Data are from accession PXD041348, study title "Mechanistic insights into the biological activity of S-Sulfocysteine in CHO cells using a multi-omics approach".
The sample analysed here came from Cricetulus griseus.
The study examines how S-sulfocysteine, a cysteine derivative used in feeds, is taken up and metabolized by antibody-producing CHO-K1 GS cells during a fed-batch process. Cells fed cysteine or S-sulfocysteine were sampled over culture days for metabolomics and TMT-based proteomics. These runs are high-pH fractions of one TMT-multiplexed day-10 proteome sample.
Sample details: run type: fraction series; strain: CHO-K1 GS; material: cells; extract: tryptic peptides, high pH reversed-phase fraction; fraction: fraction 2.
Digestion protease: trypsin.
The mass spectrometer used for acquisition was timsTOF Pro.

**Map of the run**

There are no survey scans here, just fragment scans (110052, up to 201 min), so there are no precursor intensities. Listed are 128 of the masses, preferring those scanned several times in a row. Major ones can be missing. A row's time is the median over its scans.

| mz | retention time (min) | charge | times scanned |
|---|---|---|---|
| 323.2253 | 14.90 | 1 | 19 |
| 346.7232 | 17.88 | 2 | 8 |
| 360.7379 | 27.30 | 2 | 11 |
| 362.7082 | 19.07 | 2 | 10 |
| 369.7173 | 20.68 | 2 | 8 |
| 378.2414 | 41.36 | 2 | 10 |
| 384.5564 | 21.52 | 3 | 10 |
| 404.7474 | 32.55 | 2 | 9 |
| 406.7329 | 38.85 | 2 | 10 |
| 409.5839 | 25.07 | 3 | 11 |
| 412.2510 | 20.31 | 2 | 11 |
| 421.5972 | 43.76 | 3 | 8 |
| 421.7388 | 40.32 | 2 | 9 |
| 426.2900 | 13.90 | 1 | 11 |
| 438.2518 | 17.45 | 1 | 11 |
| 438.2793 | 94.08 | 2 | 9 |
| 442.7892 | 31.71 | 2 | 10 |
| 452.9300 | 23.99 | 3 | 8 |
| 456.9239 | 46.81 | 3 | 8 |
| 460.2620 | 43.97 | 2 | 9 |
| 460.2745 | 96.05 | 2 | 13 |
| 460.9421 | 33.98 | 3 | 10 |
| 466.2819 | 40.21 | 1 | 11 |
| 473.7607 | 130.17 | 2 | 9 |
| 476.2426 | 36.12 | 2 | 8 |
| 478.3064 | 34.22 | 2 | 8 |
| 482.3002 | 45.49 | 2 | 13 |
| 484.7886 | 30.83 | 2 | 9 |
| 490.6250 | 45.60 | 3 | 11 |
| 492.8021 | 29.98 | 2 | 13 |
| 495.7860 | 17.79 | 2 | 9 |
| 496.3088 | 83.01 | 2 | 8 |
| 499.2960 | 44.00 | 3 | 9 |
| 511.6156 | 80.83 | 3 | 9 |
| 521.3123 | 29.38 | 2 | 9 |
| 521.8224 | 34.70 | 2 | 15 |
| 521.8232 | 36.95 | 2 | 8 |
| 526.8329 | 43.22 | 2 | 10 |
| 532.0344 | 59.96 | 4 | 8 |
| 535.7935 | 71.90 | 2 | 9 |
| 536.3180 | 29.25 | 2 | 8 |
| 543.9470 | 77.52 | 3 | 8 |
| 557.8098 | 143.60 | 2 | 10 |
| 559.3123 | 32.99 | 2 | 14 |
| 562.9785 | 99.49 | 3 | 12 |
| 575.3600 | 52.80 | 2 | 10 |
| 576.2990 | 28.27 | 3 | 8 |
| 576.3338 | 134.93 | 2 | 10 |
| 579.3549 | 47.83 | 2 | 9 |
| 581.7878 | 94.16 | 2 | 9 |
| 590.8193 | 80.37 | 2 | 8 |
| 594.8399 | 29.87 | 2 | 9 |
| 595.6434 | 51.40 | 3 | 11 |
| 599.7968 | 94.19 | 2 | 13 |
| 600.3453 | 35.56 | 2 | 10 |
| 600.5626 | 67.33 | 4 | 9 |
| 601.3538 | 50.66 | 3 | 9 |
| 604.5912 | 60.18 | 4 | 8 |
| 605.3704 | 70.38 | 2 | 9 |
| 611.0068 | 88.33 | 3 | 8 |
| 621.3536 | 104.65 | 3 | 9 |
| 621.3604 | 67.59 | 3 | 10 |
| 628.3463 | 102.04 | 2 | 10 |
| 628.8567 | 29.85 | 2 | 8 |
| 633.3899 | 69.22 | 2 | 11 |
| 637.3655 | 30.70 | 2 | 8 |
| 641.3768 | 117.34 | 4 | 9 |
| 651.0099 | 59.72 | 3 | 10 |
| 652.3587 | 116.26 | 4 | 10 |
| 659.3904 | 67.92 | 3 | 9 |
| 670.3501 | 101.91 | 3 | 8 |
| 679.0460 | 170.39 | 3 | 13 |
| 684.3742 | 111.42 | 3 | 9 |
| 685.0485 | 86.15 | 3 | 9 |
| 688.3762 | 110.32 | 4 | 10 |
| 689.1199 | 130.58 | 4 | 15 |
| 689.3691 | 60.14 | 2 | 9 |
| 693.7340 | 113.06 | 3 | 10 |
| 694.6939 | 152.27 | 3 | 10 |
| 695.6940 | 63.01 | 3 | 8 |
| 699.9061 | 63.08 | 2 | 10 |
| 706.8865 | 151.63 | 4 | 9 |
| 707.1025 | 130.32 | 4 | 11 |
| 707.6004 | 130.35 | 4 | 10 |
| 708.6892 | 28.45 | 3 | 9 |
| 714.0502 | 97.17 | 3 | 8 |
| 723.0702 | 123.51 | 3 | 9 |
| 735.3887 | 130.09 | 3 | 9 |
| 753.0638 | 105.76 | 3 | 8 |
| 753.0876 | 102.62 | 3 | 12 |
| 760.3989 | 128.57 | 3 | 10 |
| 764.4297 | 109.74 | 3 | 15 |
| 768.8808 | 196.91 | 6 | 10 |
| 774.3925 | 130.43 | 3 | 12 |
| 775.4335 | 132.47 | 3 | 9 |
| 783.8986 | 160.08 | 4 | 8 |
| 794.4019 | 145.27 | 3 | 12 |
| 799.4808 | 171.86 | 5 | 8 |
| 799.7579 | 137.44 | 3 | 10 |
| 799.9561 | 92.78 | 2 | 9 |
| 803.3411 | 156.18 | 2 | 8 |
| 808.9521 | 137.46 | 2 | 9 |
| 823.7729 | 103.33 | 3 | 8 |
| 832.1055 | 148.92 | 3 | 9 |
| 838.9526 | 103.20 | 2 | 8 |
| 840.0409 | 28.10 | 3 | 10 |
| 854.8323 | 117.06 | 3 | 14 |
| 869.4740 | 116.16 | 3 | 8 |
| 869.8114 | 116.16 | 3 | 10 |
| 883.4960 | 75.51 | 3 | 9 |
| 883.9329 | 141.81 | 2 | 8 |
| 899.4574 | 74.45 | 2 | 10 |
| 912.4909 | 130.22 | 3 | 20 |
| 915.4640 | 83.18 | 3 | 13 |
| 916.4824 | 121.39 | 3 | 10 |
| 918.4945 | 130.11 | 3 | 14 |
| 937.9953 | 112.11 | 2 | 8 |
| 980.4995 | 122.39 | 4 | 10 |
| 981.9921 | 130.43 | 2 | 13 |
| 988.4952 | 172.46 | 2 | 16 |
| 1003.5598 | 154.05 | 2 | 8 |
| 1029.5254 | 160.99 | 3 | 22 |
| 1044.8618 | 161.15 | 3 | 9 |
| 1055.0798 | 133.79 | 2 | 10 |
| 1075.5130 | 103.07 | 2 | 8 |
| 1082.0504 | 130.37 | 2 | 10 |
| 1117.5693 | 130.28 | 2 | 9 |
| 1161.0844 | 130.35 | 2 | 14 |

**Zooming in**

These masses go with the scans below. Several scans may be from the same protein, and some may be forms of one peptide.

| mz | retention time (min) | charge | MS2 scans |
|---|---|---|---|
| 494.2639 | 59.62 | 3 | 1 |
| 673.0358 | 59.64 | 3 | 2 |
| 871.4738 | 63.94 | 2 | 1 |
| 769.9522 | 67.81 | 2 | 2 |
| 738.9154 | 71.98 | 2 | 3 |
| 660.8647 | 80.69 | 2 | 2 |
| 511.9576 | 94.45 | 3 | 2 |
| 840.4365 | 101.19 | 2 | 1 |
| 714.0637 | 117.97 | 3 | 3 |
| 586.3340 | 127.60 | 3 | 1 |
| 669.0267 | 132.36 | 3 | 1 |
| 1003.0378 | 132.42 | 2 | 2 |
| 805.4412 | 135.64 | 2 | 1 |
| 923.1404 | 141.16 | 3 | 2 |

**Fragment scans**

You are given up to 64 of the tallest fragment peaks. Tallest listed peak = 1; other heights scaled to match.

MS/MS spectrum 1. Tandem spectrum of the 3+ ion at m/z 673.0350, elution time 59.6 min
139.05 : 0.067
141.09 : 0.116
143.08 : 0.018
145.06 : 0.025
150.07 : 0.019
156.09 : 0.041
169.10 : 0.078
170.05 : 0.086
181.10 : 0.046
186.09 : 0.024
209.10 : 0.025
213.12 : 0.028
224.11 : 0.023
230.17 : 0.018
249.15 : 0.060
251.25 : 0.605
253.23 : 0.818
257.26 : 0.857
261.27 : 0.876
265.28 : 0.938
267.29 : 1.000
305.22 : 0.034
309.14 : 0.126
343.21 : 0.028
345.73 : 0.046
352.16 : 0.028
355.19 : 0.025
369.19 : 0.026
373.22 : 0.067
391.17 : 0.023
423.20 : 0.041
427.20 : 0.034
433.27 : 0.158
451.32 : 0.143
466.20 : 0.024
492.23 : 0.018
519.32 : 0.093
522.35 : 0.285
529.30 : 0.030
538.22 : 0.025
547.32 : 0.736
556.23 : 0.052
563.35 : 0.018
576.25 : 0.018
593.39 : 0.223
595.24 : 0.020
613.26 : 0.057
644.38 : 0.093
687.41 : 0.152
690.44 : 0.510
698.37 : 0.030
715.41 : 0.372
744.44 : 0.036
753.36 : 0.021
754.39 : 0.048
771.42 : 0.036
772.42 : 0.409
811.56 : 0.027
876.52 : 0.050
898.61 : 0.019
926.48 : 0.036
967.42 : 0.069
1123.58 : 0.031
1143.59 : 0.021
Plausible peptides:
#1 (+304.21)-QNPAGPGSGAGEPAAK(+304.21), confident, 99%
Protein: PRKC apoptosis WT1 regulator protein isoform X2 (Pawr, A0A8C2LVC2)
Fragment annotation:
186.09  int(GAG)
345.73  y4²⁺
433.27  b1
451.32  y1
519.32  a2
522.35  y2
529.30  b2-H2O
547.32  b2
593.39  y3
644.38  b3
687.41  a4
690.44  y4
698.37  b4-NH3
715.41  b4
744.44  a5
772.42  b5
876.52  y6
1123.58  b10-H2O

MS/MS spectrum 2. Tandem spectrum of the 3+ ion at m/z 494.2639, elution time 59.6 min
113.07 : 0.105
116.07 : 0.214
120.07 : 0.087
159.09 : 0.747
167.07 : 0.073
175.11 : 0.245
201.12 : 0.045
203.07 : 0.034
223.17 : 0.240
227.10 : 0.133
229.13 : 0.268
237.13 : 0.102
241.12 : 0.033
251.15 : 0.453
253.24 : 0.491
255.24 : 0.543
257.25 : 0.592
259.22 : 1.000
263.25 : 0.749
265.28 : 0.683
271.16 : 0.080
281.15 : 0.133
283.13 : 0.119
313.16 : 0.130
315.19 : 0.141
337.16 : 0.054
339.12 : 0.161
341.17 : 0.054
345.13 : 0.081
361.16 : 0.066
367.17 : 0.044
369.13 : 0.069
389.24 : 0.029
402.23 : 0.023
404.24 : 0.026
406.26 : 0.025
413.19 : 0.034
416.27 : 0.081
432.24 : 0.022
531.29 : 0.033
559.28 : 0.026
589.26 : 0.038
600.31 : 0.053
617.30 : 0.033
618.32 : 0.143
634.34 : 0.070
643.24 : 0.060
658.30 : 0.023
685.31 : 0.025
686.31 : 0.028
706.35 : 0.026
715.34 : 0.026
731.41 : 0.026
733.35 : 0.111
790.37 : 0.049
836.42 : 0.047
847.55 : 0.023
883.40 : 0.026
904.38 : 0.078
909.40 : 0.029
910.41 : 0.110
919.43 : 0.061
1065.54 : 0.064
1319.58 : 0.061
Plausible peptides:
#1 (+304.21)-TRWDSDLQR, confident, 99%
Protein: GPI transamidase component PIG-T (I79_011679, G3HLT6)
Fragment annotation:
159.09  immonium W
367.17  y6²⁺
406.26  b1
416.27  y3
432.24  b4²⁺
531.29  y4
600.31  y5-H2O
618.32  y5
715.34  y6-H2O
731.41  b3-NH3
733.35  y6
919.43  y7
1065.54  b6

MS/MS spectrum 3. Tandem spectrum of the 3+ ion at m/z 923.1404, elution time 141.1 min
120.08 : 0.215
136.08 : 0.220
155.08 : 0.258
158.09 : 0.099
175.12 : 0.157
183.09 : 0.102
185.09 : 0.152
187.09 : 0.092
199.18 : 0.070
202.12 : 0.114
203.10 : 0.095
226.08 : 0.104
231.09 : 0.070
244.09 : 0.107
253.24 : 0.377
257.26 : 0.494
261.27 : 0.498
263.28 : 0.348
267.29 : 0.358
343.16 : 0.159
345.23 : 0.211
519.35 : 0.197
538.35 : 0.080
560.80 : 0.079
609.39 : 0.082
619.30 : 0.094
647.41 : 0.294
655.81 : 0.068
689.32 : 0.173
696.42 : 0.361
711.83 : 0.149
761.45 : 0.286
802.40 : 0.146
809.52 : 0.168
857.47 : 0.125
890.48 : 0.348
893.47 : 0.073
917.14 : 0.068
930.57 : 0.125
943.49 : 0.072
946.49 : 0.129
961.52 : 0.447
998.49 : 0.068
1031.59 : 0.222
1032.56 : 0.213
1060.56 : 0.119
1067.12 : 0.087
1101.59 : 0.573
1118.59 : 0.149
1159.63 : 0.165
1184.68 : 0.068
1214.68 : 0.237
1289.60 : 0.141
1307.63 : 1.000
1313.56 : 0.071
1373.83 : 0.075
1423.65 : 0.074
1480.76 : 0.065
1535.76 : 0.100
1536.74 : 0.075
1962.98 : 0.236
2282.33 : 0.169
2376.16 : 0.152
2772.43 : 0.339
Plausible peptides:
#1 (+304.21)-TIQNEAASLLDPGTSYLSQDPSR, confident, 99%
Protein: PRKC apoptosis WT1 regulator protein isoform X2 (Pawr, A0A8C2LVC2)
Fragment annotation:
136.08  immonium Y
158.09  y1-NH3
175.12  y1
343.16  int(PGTS)
519.35  b2
647.41  b3
689.32  y6
711.83  y13²⁺
761.45  b4
802.40  y7
890.48  b5
917.14  precursor-H2O³⁺
961.52  b6
1032.56  b7
1101.59  b8-H2O
1214.68  b9-H2O
1289.60  y12-H2O
1307.63  y12
1535.76  y14

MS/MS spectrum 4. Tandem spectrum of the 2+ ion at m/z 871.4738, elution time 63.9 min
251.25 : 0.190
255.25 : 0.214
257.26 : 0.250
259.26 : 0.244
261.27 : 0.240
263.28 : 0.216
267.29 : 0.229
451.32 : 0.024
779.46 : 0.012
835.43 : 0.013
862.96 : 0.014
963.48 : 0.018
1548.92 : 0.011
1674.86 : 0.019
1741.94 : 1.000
Plausible peptides:
#1 (+304.21)-C(+57.02)EQLQAEQK(+304.21), fairly confident, 90%
Protein: Tax1 (human T cell leukemia virus type I) binding protein 1 (A0A8C2M121)
Fragment annotation:
451.32  y1
779.46  y4
835.43  b4
862.96  precursor-NH3²⁺
963.48  b5
1741.94  precursor

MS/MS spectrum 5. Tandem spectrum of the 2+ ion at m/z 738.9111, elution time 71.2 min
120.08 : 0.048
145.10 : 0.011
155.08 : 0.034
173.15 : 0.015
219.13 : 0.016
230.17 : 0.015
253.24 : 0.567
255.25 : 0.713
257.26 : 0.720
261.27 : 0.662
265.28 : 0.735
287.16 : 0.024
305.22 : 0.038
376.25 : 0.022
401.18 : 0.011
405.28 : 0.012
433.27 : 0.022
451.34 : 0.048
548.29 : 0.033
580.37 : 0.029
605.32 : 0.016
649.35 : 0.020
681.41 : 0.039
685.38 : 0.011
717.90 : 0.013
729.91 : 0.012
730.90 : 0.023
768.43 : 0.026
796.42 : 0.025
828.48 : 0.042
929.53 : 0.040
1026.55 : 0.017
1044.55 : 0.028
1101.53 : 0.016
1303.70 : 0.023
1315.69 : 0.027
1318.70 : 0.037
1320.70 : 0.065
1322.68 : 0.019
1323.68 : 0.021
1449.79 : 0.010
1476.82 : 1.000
Plausible peptides:
#1 (+304.21)-QDTFTEK(+304.21), fairly confident, 90%
Protein: Vacuolar protein sorting-associated protein 13A isoform X4 (Vps13a, A0A9J7FLN3)
Fragment annotation:
120.08  immonium F
405.28  a1
433.27  b1
548.29  b2
580.37  y2
649.35  b3
681.41  y3
729.91  precursor-H2O²⁺
796.42  b4
828.48  y4
929.53  y5
1026.55  y6-H2O
1044.55  y6
1476.82  precursor

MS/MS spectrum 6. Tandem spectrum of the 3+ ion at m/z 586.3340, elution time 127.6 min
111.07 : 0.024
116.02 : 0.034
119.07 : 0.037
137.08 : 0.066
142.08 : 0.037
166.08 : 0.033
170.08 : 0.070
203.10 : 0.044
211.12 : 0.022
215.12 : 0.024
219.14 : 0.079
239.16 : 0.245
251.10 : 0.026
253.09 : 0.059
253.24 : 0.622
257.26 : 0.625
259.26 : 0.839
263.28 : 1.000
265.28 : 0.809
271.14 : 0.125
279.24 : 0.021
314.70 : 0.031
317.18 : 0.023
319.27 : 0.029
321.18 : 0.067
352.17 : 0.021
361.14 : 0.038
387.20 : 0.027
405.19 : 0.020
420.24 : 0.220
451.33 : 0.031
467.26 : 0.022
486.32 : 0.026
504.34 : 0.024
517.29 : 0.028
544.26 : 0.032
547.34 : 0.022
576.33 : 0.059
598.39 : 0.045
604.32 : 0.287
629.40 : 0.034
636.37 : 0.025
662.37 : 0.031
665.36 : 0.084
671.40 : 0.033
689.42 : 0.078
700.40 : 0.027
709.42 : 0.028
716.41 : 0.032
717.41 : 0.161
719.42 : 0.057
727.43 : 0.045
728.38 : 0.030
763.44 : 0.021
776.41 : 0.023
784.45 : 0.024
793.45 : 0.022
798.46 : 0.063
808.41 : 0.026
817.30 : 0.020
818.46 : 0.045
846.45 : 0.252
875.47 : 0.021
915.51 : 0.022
Plausible peptides:
#1 (+304.21)-DPSLELAEFK(+304.21), confident, 99%
Protein: Vacuolar protein sorting-associated protein 13A isoform X4 (Vps13a, A0A9J7FLN3)
Fragment annotation:
420.24  b1
517.29  b2
576.33  a3
598.39  y2
604.32  b3
709.42  y3-H2O
717.41  b4
727.43  y3
798.46  y4
818.46  a5
846.45  b5

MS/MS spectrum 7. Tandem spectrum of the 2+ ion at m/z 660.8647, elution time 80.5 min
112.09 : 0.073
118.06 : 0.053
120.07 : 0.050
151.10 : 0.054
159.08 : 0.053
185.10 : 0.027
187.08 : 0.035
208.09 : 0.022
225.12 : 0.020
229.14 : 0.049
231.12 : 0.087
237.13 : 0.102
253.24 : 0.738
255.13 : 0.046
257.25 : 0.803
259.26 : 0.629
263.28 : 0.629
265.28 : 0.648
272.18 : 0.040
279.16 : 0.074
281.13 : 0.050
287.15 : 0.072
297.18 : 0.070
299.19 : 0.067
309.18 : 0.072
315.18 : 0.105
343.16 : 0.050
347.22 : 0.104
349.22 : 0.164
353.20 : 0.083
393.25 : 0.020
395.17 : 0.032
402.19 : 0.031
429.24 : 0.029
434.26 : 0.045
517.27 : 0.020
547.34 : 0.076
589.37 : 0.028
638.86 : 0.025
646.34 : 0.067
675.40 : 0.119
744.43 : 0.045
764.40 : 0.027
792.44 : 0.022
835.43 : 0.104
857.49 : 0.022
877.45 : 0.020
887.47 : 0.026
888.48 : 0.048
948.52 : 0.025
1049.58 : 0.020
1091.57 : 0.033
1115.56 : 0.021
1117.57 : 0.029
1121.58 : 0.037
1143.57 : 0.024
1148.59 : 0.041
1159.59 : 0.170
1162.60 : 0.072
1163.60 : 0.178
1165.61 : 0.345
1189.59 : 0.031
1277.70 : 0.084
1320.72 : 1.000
Plausible peptides:
#1 (+304.21)-ELQC(+57.02)LTPR, fairly confident, 90%
Protein: FACT complex subunit SSRP1 (Ssrp1, G3HRJ1)
Fragment annotation:
112.09  immonium R-NH3
272.18  y2
434.26  b1
547.34  b2
646.34  y5
675.40  b3
835.43  b4
887.47  y7
948.52  b5
1049.58  b6
1320.72  precursor

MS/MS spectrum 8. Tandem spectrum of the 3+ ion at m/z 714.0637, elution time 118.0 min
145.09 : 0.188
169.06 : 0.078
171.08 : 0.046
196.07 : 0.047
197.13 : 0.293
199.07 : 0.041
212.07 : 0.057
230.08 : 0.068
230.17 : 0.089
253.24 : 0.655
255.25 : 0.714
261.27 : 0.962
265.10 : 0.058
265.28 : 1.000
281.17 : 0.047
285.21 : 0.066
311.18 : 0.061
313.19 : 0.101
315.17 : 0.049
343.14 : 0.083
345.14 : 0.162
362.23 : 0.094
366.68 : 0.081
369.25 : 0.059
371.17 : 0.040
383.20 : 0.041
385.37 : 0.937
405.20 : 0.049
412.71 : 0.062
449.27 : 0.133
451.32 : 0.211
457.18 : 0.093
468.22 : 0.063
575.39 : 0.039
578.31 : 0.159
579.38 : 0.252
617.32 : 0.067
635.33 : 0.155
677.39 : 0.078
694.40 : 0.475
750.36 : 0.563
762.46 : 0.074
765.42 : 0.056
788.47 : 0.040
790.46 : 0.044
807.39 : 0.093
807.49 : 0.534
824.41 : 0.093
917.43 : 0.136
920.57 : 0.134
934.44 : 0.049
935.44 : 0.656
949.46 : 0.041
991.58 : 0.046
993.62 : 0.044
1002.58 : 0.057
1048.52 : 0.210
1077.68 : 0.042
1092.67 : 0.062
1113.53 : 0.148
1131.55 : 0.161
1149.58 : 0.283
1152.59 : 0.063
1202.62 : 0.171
Plausible peptides:
#1 (+304.21)-GSEGDGQITAILDQK(+304.21), confident, 99%
Protein: RUN and FYVE domain containing 3 (A0A8C2MTI0)
Fragment annotation:
449.27  b2
451.32  y1
578.31  b3
579.38  y2
617.32  b4-H2O
635.33  b4
677.39  y3-NH3
694.40  y3
750.36  b5
790.46  y4-NH3
807.39  b6
807.49  y4
917.43  b7-H2O
920.57  y5
935.44  b7
1048.52  b8
1092.67  y7
1131.55  b9-H2O
1149.58  b9

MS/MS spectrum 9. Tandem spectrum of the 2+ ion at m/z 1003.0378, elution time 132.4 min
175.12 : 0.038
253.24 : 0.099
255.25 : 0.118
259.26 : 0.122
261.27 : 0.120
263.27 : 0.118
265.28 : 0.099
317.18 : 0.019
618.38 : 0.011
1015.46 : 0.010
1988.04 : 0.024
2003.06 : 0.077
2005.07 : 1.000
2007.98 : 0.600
Plausible peptides:
#1 (+304.21)-VDNIQAGELTEGIWR, tentative, 60%
#2 another sequence or form, tentative, 40%
Protein: FACT complex subunit SSRP1 (Ssrp1, G3HRJ1), if the peptide is right
Fragment annotation:
175.12  y1
2005.07  precursor

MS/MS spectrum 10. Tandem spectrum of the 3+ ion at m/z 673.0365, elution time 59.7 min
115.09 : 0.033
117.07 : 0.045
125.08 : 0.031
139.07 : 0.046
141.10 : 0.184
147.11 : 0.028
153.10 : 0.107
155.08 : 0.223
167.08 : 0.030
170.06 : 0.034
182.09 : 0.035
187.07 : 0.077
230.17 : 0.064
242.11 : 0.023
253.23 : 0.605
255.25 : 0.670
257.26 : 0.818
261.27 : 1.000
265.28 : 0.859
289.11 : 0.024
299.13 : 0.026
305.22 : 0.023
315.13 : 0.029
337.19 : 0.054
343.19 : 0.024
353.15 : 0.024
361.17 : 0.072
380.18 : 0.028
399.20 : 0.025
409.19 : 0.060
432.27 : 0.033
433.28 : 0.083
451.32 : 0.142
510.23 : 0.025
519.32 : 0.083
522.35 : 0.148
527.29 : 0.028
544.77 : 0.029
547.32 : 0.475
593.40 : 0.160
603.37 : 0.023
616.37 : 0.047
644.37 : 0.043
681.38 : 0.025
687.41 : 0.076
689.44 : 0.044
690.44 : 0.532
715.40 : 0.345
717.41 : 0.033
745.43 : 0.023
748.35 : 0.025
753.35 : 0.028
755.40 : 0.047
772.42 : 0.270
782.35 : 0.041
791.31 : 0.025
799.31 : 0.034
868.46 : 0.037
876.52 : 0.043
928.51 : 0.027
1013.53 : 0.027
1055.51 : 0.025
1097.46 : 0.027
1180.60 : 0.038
Same precursor as scan 1 and at about the same time. Recurring here: scan 1's b3, b4, b5, y1, y2, y3, y4 and y6.
Plausible peptides:
#1 (+304.21)-QNPAGPGSGAGEPAAK(+304.21), confident, 99%
Protein: PRKC apoptosis WT1 regulator protein isoform X2 (Pawr, A0A8C2LVC2)
Fragment annotation:
242.11  int(PGS)
315.13  int(GAGE)
433.28  b1
451.32  y1
519.32  a2
522.35  y2
547.32  b2
593.40  y3
616.37  a3
644.37  b3
687.41  a4
690.44  y4
715.40  b4
755.40  b5-NH3
772.42  b5
876.52  y6
1013.53  b8
1180.60  b11-H2O

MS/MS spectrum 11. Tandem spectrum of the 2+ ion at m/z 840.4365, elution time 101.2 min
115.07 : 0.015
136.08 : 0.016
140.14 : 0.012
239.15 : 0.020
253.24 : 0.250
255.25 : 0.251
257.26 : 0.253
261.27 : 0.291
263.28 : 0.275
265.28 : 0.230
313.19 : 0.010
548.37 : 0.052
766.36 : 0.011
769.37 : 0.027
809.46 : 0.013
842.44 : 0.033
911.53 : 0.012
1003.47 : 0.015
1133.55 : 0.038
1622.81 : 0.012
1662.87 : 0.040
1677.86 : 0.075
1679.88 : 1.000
Plausible peptides:
#1 (+304.21)-SDFDFSEPK(+304.21), fairly confident, 90%
Protein: Vacuolar protein sorting-associated protein 13A isoform X4 (Vps13a, A0A9J7FLN3)
Fragment annotation:
548.37  y2
769.37  b4
911.53  y5
1003.47  b6
1679.88  precursor

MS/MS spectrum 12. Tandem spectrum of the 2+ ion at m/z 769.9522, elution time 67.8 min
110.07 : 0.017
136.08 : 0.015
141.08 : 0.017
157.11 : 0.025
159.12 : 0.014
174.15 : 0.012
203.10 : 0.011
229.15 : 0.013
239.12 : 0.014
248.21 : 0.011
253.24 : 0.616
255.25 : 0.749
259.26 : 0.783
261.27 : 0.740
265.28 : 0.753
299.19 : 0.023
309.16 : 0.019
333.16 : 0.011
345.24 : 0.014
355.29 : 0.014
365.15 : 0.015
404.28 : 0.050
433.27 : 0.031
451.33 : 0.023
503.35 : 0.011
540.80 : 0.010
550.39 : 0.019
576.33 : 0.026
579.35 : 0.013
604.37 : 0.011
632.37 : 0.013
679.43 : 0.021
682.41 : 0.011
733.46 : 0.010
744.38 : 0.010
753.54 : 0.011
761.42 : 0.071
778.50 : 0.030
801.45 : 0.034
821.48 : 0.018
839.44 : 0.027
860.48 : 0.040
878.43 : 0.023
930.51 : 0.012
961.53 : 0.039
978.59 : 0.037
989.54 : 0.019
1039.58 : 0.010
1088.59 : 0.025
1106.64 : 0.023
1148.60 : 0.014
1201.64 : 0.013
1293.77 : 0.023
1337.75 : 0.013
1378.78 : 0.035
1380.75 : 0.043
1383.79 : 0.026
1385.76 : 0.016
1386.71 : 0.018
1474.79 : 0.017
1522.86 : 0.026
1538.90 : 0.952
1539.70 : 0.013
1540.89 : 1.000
Plausible peptides:
#1 (+304.21)-QQAEVEVK(+304.21), fairly confident, 90%
Protein: Vacuolar protein sorting-associated protein 13A isoform X4 (Vps13a, A0A9J7FLN3)
Fragment annotation:
433.27  b1
451.33  y1
550.39  y2
604.37  a3
632.37  b3
679.43  y3
744.38  b4-NH3
761.42  b4
778.50  y4
860.48  b5
961.53  a6
978.59  y6
989.54  b6
1088.59  b7
1106.64  y7

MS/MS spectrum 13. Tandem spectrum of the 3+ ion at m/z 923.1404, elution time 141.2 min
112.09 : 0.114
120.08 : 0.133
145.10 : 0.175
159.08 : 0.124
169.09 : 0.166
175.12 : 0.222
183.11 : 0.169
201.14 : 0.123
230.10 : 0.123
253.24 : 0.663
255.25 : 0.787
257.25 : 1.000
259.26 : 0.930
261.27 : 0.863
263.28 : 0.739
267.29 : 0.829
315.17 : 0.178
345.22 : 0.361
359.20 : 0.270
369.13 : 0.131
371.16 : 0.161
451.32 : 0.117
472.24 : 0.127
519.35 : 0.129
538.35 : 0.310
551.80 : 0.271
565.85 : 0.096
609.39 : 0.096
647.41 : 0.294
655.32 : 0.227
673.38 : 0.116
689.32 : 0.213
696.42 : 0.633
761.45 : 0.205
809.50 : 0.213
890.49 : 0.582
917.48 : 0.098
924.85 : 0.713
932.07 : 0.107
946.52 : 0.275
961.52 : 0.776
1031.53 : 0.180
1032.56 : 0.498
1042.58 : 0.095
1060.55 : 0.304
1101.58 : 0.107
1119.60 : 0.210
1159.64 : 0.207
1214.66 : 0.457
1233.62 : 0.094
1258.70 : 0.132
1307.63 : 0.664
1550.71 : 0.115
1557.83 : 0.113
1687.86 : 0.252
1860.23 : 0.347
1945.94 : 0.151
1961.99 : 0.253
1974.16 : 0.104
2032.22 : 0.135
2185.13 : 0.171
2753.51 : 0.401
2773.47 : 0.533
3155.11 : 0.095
The same precursor as scan 3 and at about the same time. The peaks in common include that scan's b3, b4, b5, b6, b7, y1, y6 and y12.
Plausible peptides:
#1 (+304.21)-TIQNEAASLLDPGTSYLSQDPSR, confident, 99%
Protein: PRKC apoptosis WT1 regulator protein isoform X2 (Pawr, A0A8C2LVC2)
Fragment annotation:
175.12  y1
359.20  y3
519.35  b2
647.41  b3
689.32  y6
761.45  b4
890.49  b5
961.52  b6
1032.56  b7
1101.58  b8-H2O
1119.60  b8
1214.66  b9-H2O
1307.63  y12
1557.83  b12

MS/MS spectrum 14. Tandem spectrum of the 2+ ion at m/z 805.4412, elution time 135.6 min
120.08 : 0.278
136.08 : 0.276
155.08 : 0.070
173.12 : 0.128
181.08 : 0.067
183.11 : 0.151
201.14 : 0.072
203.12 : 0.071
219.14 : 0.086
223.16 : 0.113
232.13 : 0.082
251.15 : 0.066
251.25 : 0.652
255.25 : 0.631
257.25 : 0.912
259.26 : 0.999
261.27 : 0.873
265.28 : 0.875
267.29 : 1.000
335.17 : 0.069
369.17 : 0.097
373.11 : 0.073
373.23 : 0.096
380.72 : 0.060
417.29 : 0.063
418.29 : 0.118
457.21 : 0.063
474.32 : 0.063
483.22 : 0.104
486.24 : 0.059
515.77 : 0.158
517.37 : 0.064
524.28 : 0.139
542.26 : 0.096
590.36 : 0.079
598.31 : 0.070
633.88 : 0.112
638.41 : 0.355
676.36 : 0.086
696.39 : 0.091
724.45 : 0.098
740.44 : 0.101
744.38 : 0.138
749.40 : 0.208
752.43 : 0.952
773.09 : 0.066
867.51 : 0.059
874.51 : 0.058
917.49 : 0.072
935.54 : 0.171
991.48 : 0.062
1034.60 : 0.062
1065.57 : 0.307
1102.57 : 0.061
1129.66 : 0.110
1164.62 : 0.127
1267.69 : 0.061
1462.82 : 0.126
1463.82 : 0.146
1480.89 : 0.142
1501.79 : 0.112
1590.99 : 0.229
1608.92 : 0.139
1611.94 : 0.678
Plausible peptides: no peptide assigned

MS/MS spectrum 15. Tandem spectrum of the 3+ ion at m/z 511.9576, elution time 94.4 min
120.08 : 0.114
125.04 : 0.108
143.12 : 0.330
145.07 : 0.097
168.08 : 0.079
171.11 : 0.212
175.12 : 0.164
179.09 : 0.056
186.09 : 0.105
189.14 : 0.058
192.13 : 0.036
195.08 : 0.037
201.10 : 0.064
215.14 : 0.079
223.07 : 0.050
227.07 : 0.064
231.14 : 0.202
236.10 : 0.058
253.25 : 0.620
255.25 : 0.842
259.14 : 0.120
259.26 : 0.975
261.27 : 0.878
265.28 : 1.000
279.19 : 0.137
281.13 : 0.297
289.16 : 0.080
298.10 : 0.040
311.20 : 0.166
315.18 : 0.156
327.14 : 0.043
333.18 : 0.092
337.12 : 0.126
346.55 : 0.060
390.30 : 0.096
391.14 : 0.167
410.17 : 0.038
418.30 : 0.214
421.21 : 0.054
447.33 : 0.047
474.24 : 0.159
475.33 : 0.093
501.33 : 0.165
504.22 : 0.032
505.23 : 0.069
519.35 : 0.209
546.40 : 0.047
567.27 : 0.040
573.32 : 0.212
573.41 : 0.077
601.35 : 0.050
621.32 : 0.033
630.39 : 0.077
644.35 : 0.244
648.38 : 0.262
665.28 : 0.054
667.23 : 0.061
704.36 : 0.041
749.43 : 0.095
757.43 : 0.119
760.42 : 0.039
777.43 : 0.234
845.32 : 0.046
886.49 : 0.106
Plausible peptides:
#1 (+304.21)-LTEELAVANNR, confident, 99%
Protein: RUN and FYVE domain containing 3 (A0A8C2MTI0)
Fragment annotation:
289.16  y2
390.30  a1
418.30  b1
474.24  y4
501.33  b2-H2O
519.35  b2
573.32  y5
630.39  b3-H2O
644.35  y6
648.38  b3
757.43  y7
777.43  b4
886.49  y8

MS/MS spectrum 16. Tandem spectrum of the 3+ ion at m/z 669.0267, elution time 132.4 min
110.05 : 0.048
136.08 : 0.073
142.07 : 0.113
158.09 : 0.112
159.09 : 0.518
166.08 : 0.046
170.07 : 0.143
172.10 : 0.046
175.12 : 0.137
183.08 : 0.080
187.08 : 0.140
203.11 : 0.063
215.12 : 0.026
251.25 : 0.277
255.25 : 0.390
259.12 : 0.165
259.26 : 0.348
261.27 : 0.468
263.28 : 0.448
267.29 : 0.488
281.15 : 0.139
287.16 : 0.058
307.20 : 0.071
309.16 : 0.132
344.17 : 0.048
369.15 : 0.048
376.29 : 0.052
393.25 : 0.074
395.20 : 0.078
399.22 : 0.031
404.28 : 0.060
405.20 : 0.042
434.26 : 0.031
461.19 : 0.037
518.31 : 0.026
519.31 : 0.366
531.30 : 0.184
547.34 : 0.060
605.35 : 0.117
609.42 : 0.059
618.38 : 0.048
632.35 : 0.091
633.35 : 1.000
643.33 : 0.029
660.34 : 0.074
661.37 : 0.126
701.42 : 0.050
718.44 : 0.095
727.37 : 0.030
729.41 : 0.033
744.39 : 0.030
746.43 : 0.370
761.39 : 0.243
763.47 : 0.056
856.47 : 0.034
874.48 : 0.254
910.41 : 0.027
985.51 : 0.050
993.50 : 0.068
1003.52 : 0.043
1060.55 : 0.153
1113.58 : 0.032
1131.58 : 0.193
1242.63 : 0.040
Plausible peptides:
#1 (+304.21)-VDNIQAGELTEGIWR, confident, 99%
Protein: FACT complex subunit SSRP1 (Ssrp1, G3HRJ1)
Fragment annotation:
159.09  immonium W
175.12  y1
344.17  y2-NH3
376.29  a1
404.28  b1
519.31  b2
531.30  y4
605.35  a3
633.35  b3
643.33  y5-NH3
660.34  y5
718.44  a4
729.41  b4-NH3
746.43  b4
761.39  y6
856.47  b5-H2O
874.48  b5
985.51  b7-NH3
1003.52  y8
1060.55  y9
1113.58  b8-H2O
1131.58  b8
1242.63  y11-NH3

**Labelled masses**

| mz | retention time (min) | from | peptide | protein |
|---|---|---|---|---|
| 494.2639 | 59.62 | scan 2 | (+304.21)-TRWDSDLQR | GPI transamidase component PIG-T (G3HLT6) |
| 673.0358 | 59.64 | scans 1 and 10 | (+304.21)-QNPAGPGSGAGEPAAK(+304.21) | Pawr |
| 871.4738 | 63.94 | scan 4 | (+304.21)-C(+57.02)EQLQAEQK(+304.21) | Tax1 (human T cell leukemia virus type I) binding protein 1 (A0A8C2M121) |
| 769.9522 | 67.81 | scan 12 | (+304.21)-QQAEVEVK(+304.21) | Vps13a |
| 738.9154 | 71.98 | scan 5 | (+304.21)-QDTFTEK(+304.21) | Vps13a |
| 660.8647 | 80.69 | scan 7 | (+304.21)-ELQC(+57.02)LTPR | Ssrp1 |
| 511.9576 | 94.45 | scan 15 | (+304.21)-LTEELAVANNR | RUN and FYVE domain containing 3 (A0A8C2MTI0) |
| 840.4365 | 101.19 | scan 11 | (+304.21)-SDFDFSEPK(+304.21) | Vps13a |
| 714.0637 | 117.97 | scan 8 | (+304.21)-GSEGDGQITAILDQK(+304.21) | RUN and FYVE domain containing 3 (A0A8C2MTI0) |
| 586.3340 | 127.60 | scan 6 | (+304.21)-DPSLELAEFK(+304.21) | Vps13a |
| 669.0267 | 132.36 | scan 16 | (+304.21)-VDNIQAGELTEGIWR | Ssrp1 |
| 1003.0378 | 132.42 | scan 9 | (+304.21)-VDNIQAGELTEGIWR (uncertain) | Ssrp1, if the peptide is right |
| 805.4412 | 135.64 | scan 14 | unlabelled | - |
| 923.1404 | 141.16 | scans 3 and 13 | (+304.21)-TIQNEAASLLDPGTSYLSQDPSR | Pawr |

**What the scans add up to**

- Scans 1, 3, 10 and 13: 2 peptides of PRKC apoptosis WT1 regulator protein isoform X2 (Pawr, A0A8C2LVC2). These scans cover residues 30-45 and 190-212 of its 332 residues.
- Scans 5, 6, 11 and 12: 4 peptides of Vacuolar protein sorting-associated protein 13A isoform X4 (Vps13a, A0A9J7FLN3). These scans cover residues 136-142, 268-276, 403-410 and 1415-1424 of its 3166 residues.
- Scans 7 and 16: 2 peptides of FACT complex subunit SSRP1 (Ssrp1, G3HRJ1). These scans cover residues 40-54 and 204-211 of its 709 residues. Scan 9 may belong here too.
- Scans 8 and 15: 2 peptides of RUN and FYVE domain containing 3 (A0A8C2MTI0). These scans cover residues 295-309 and 340-350 of its 661 residues.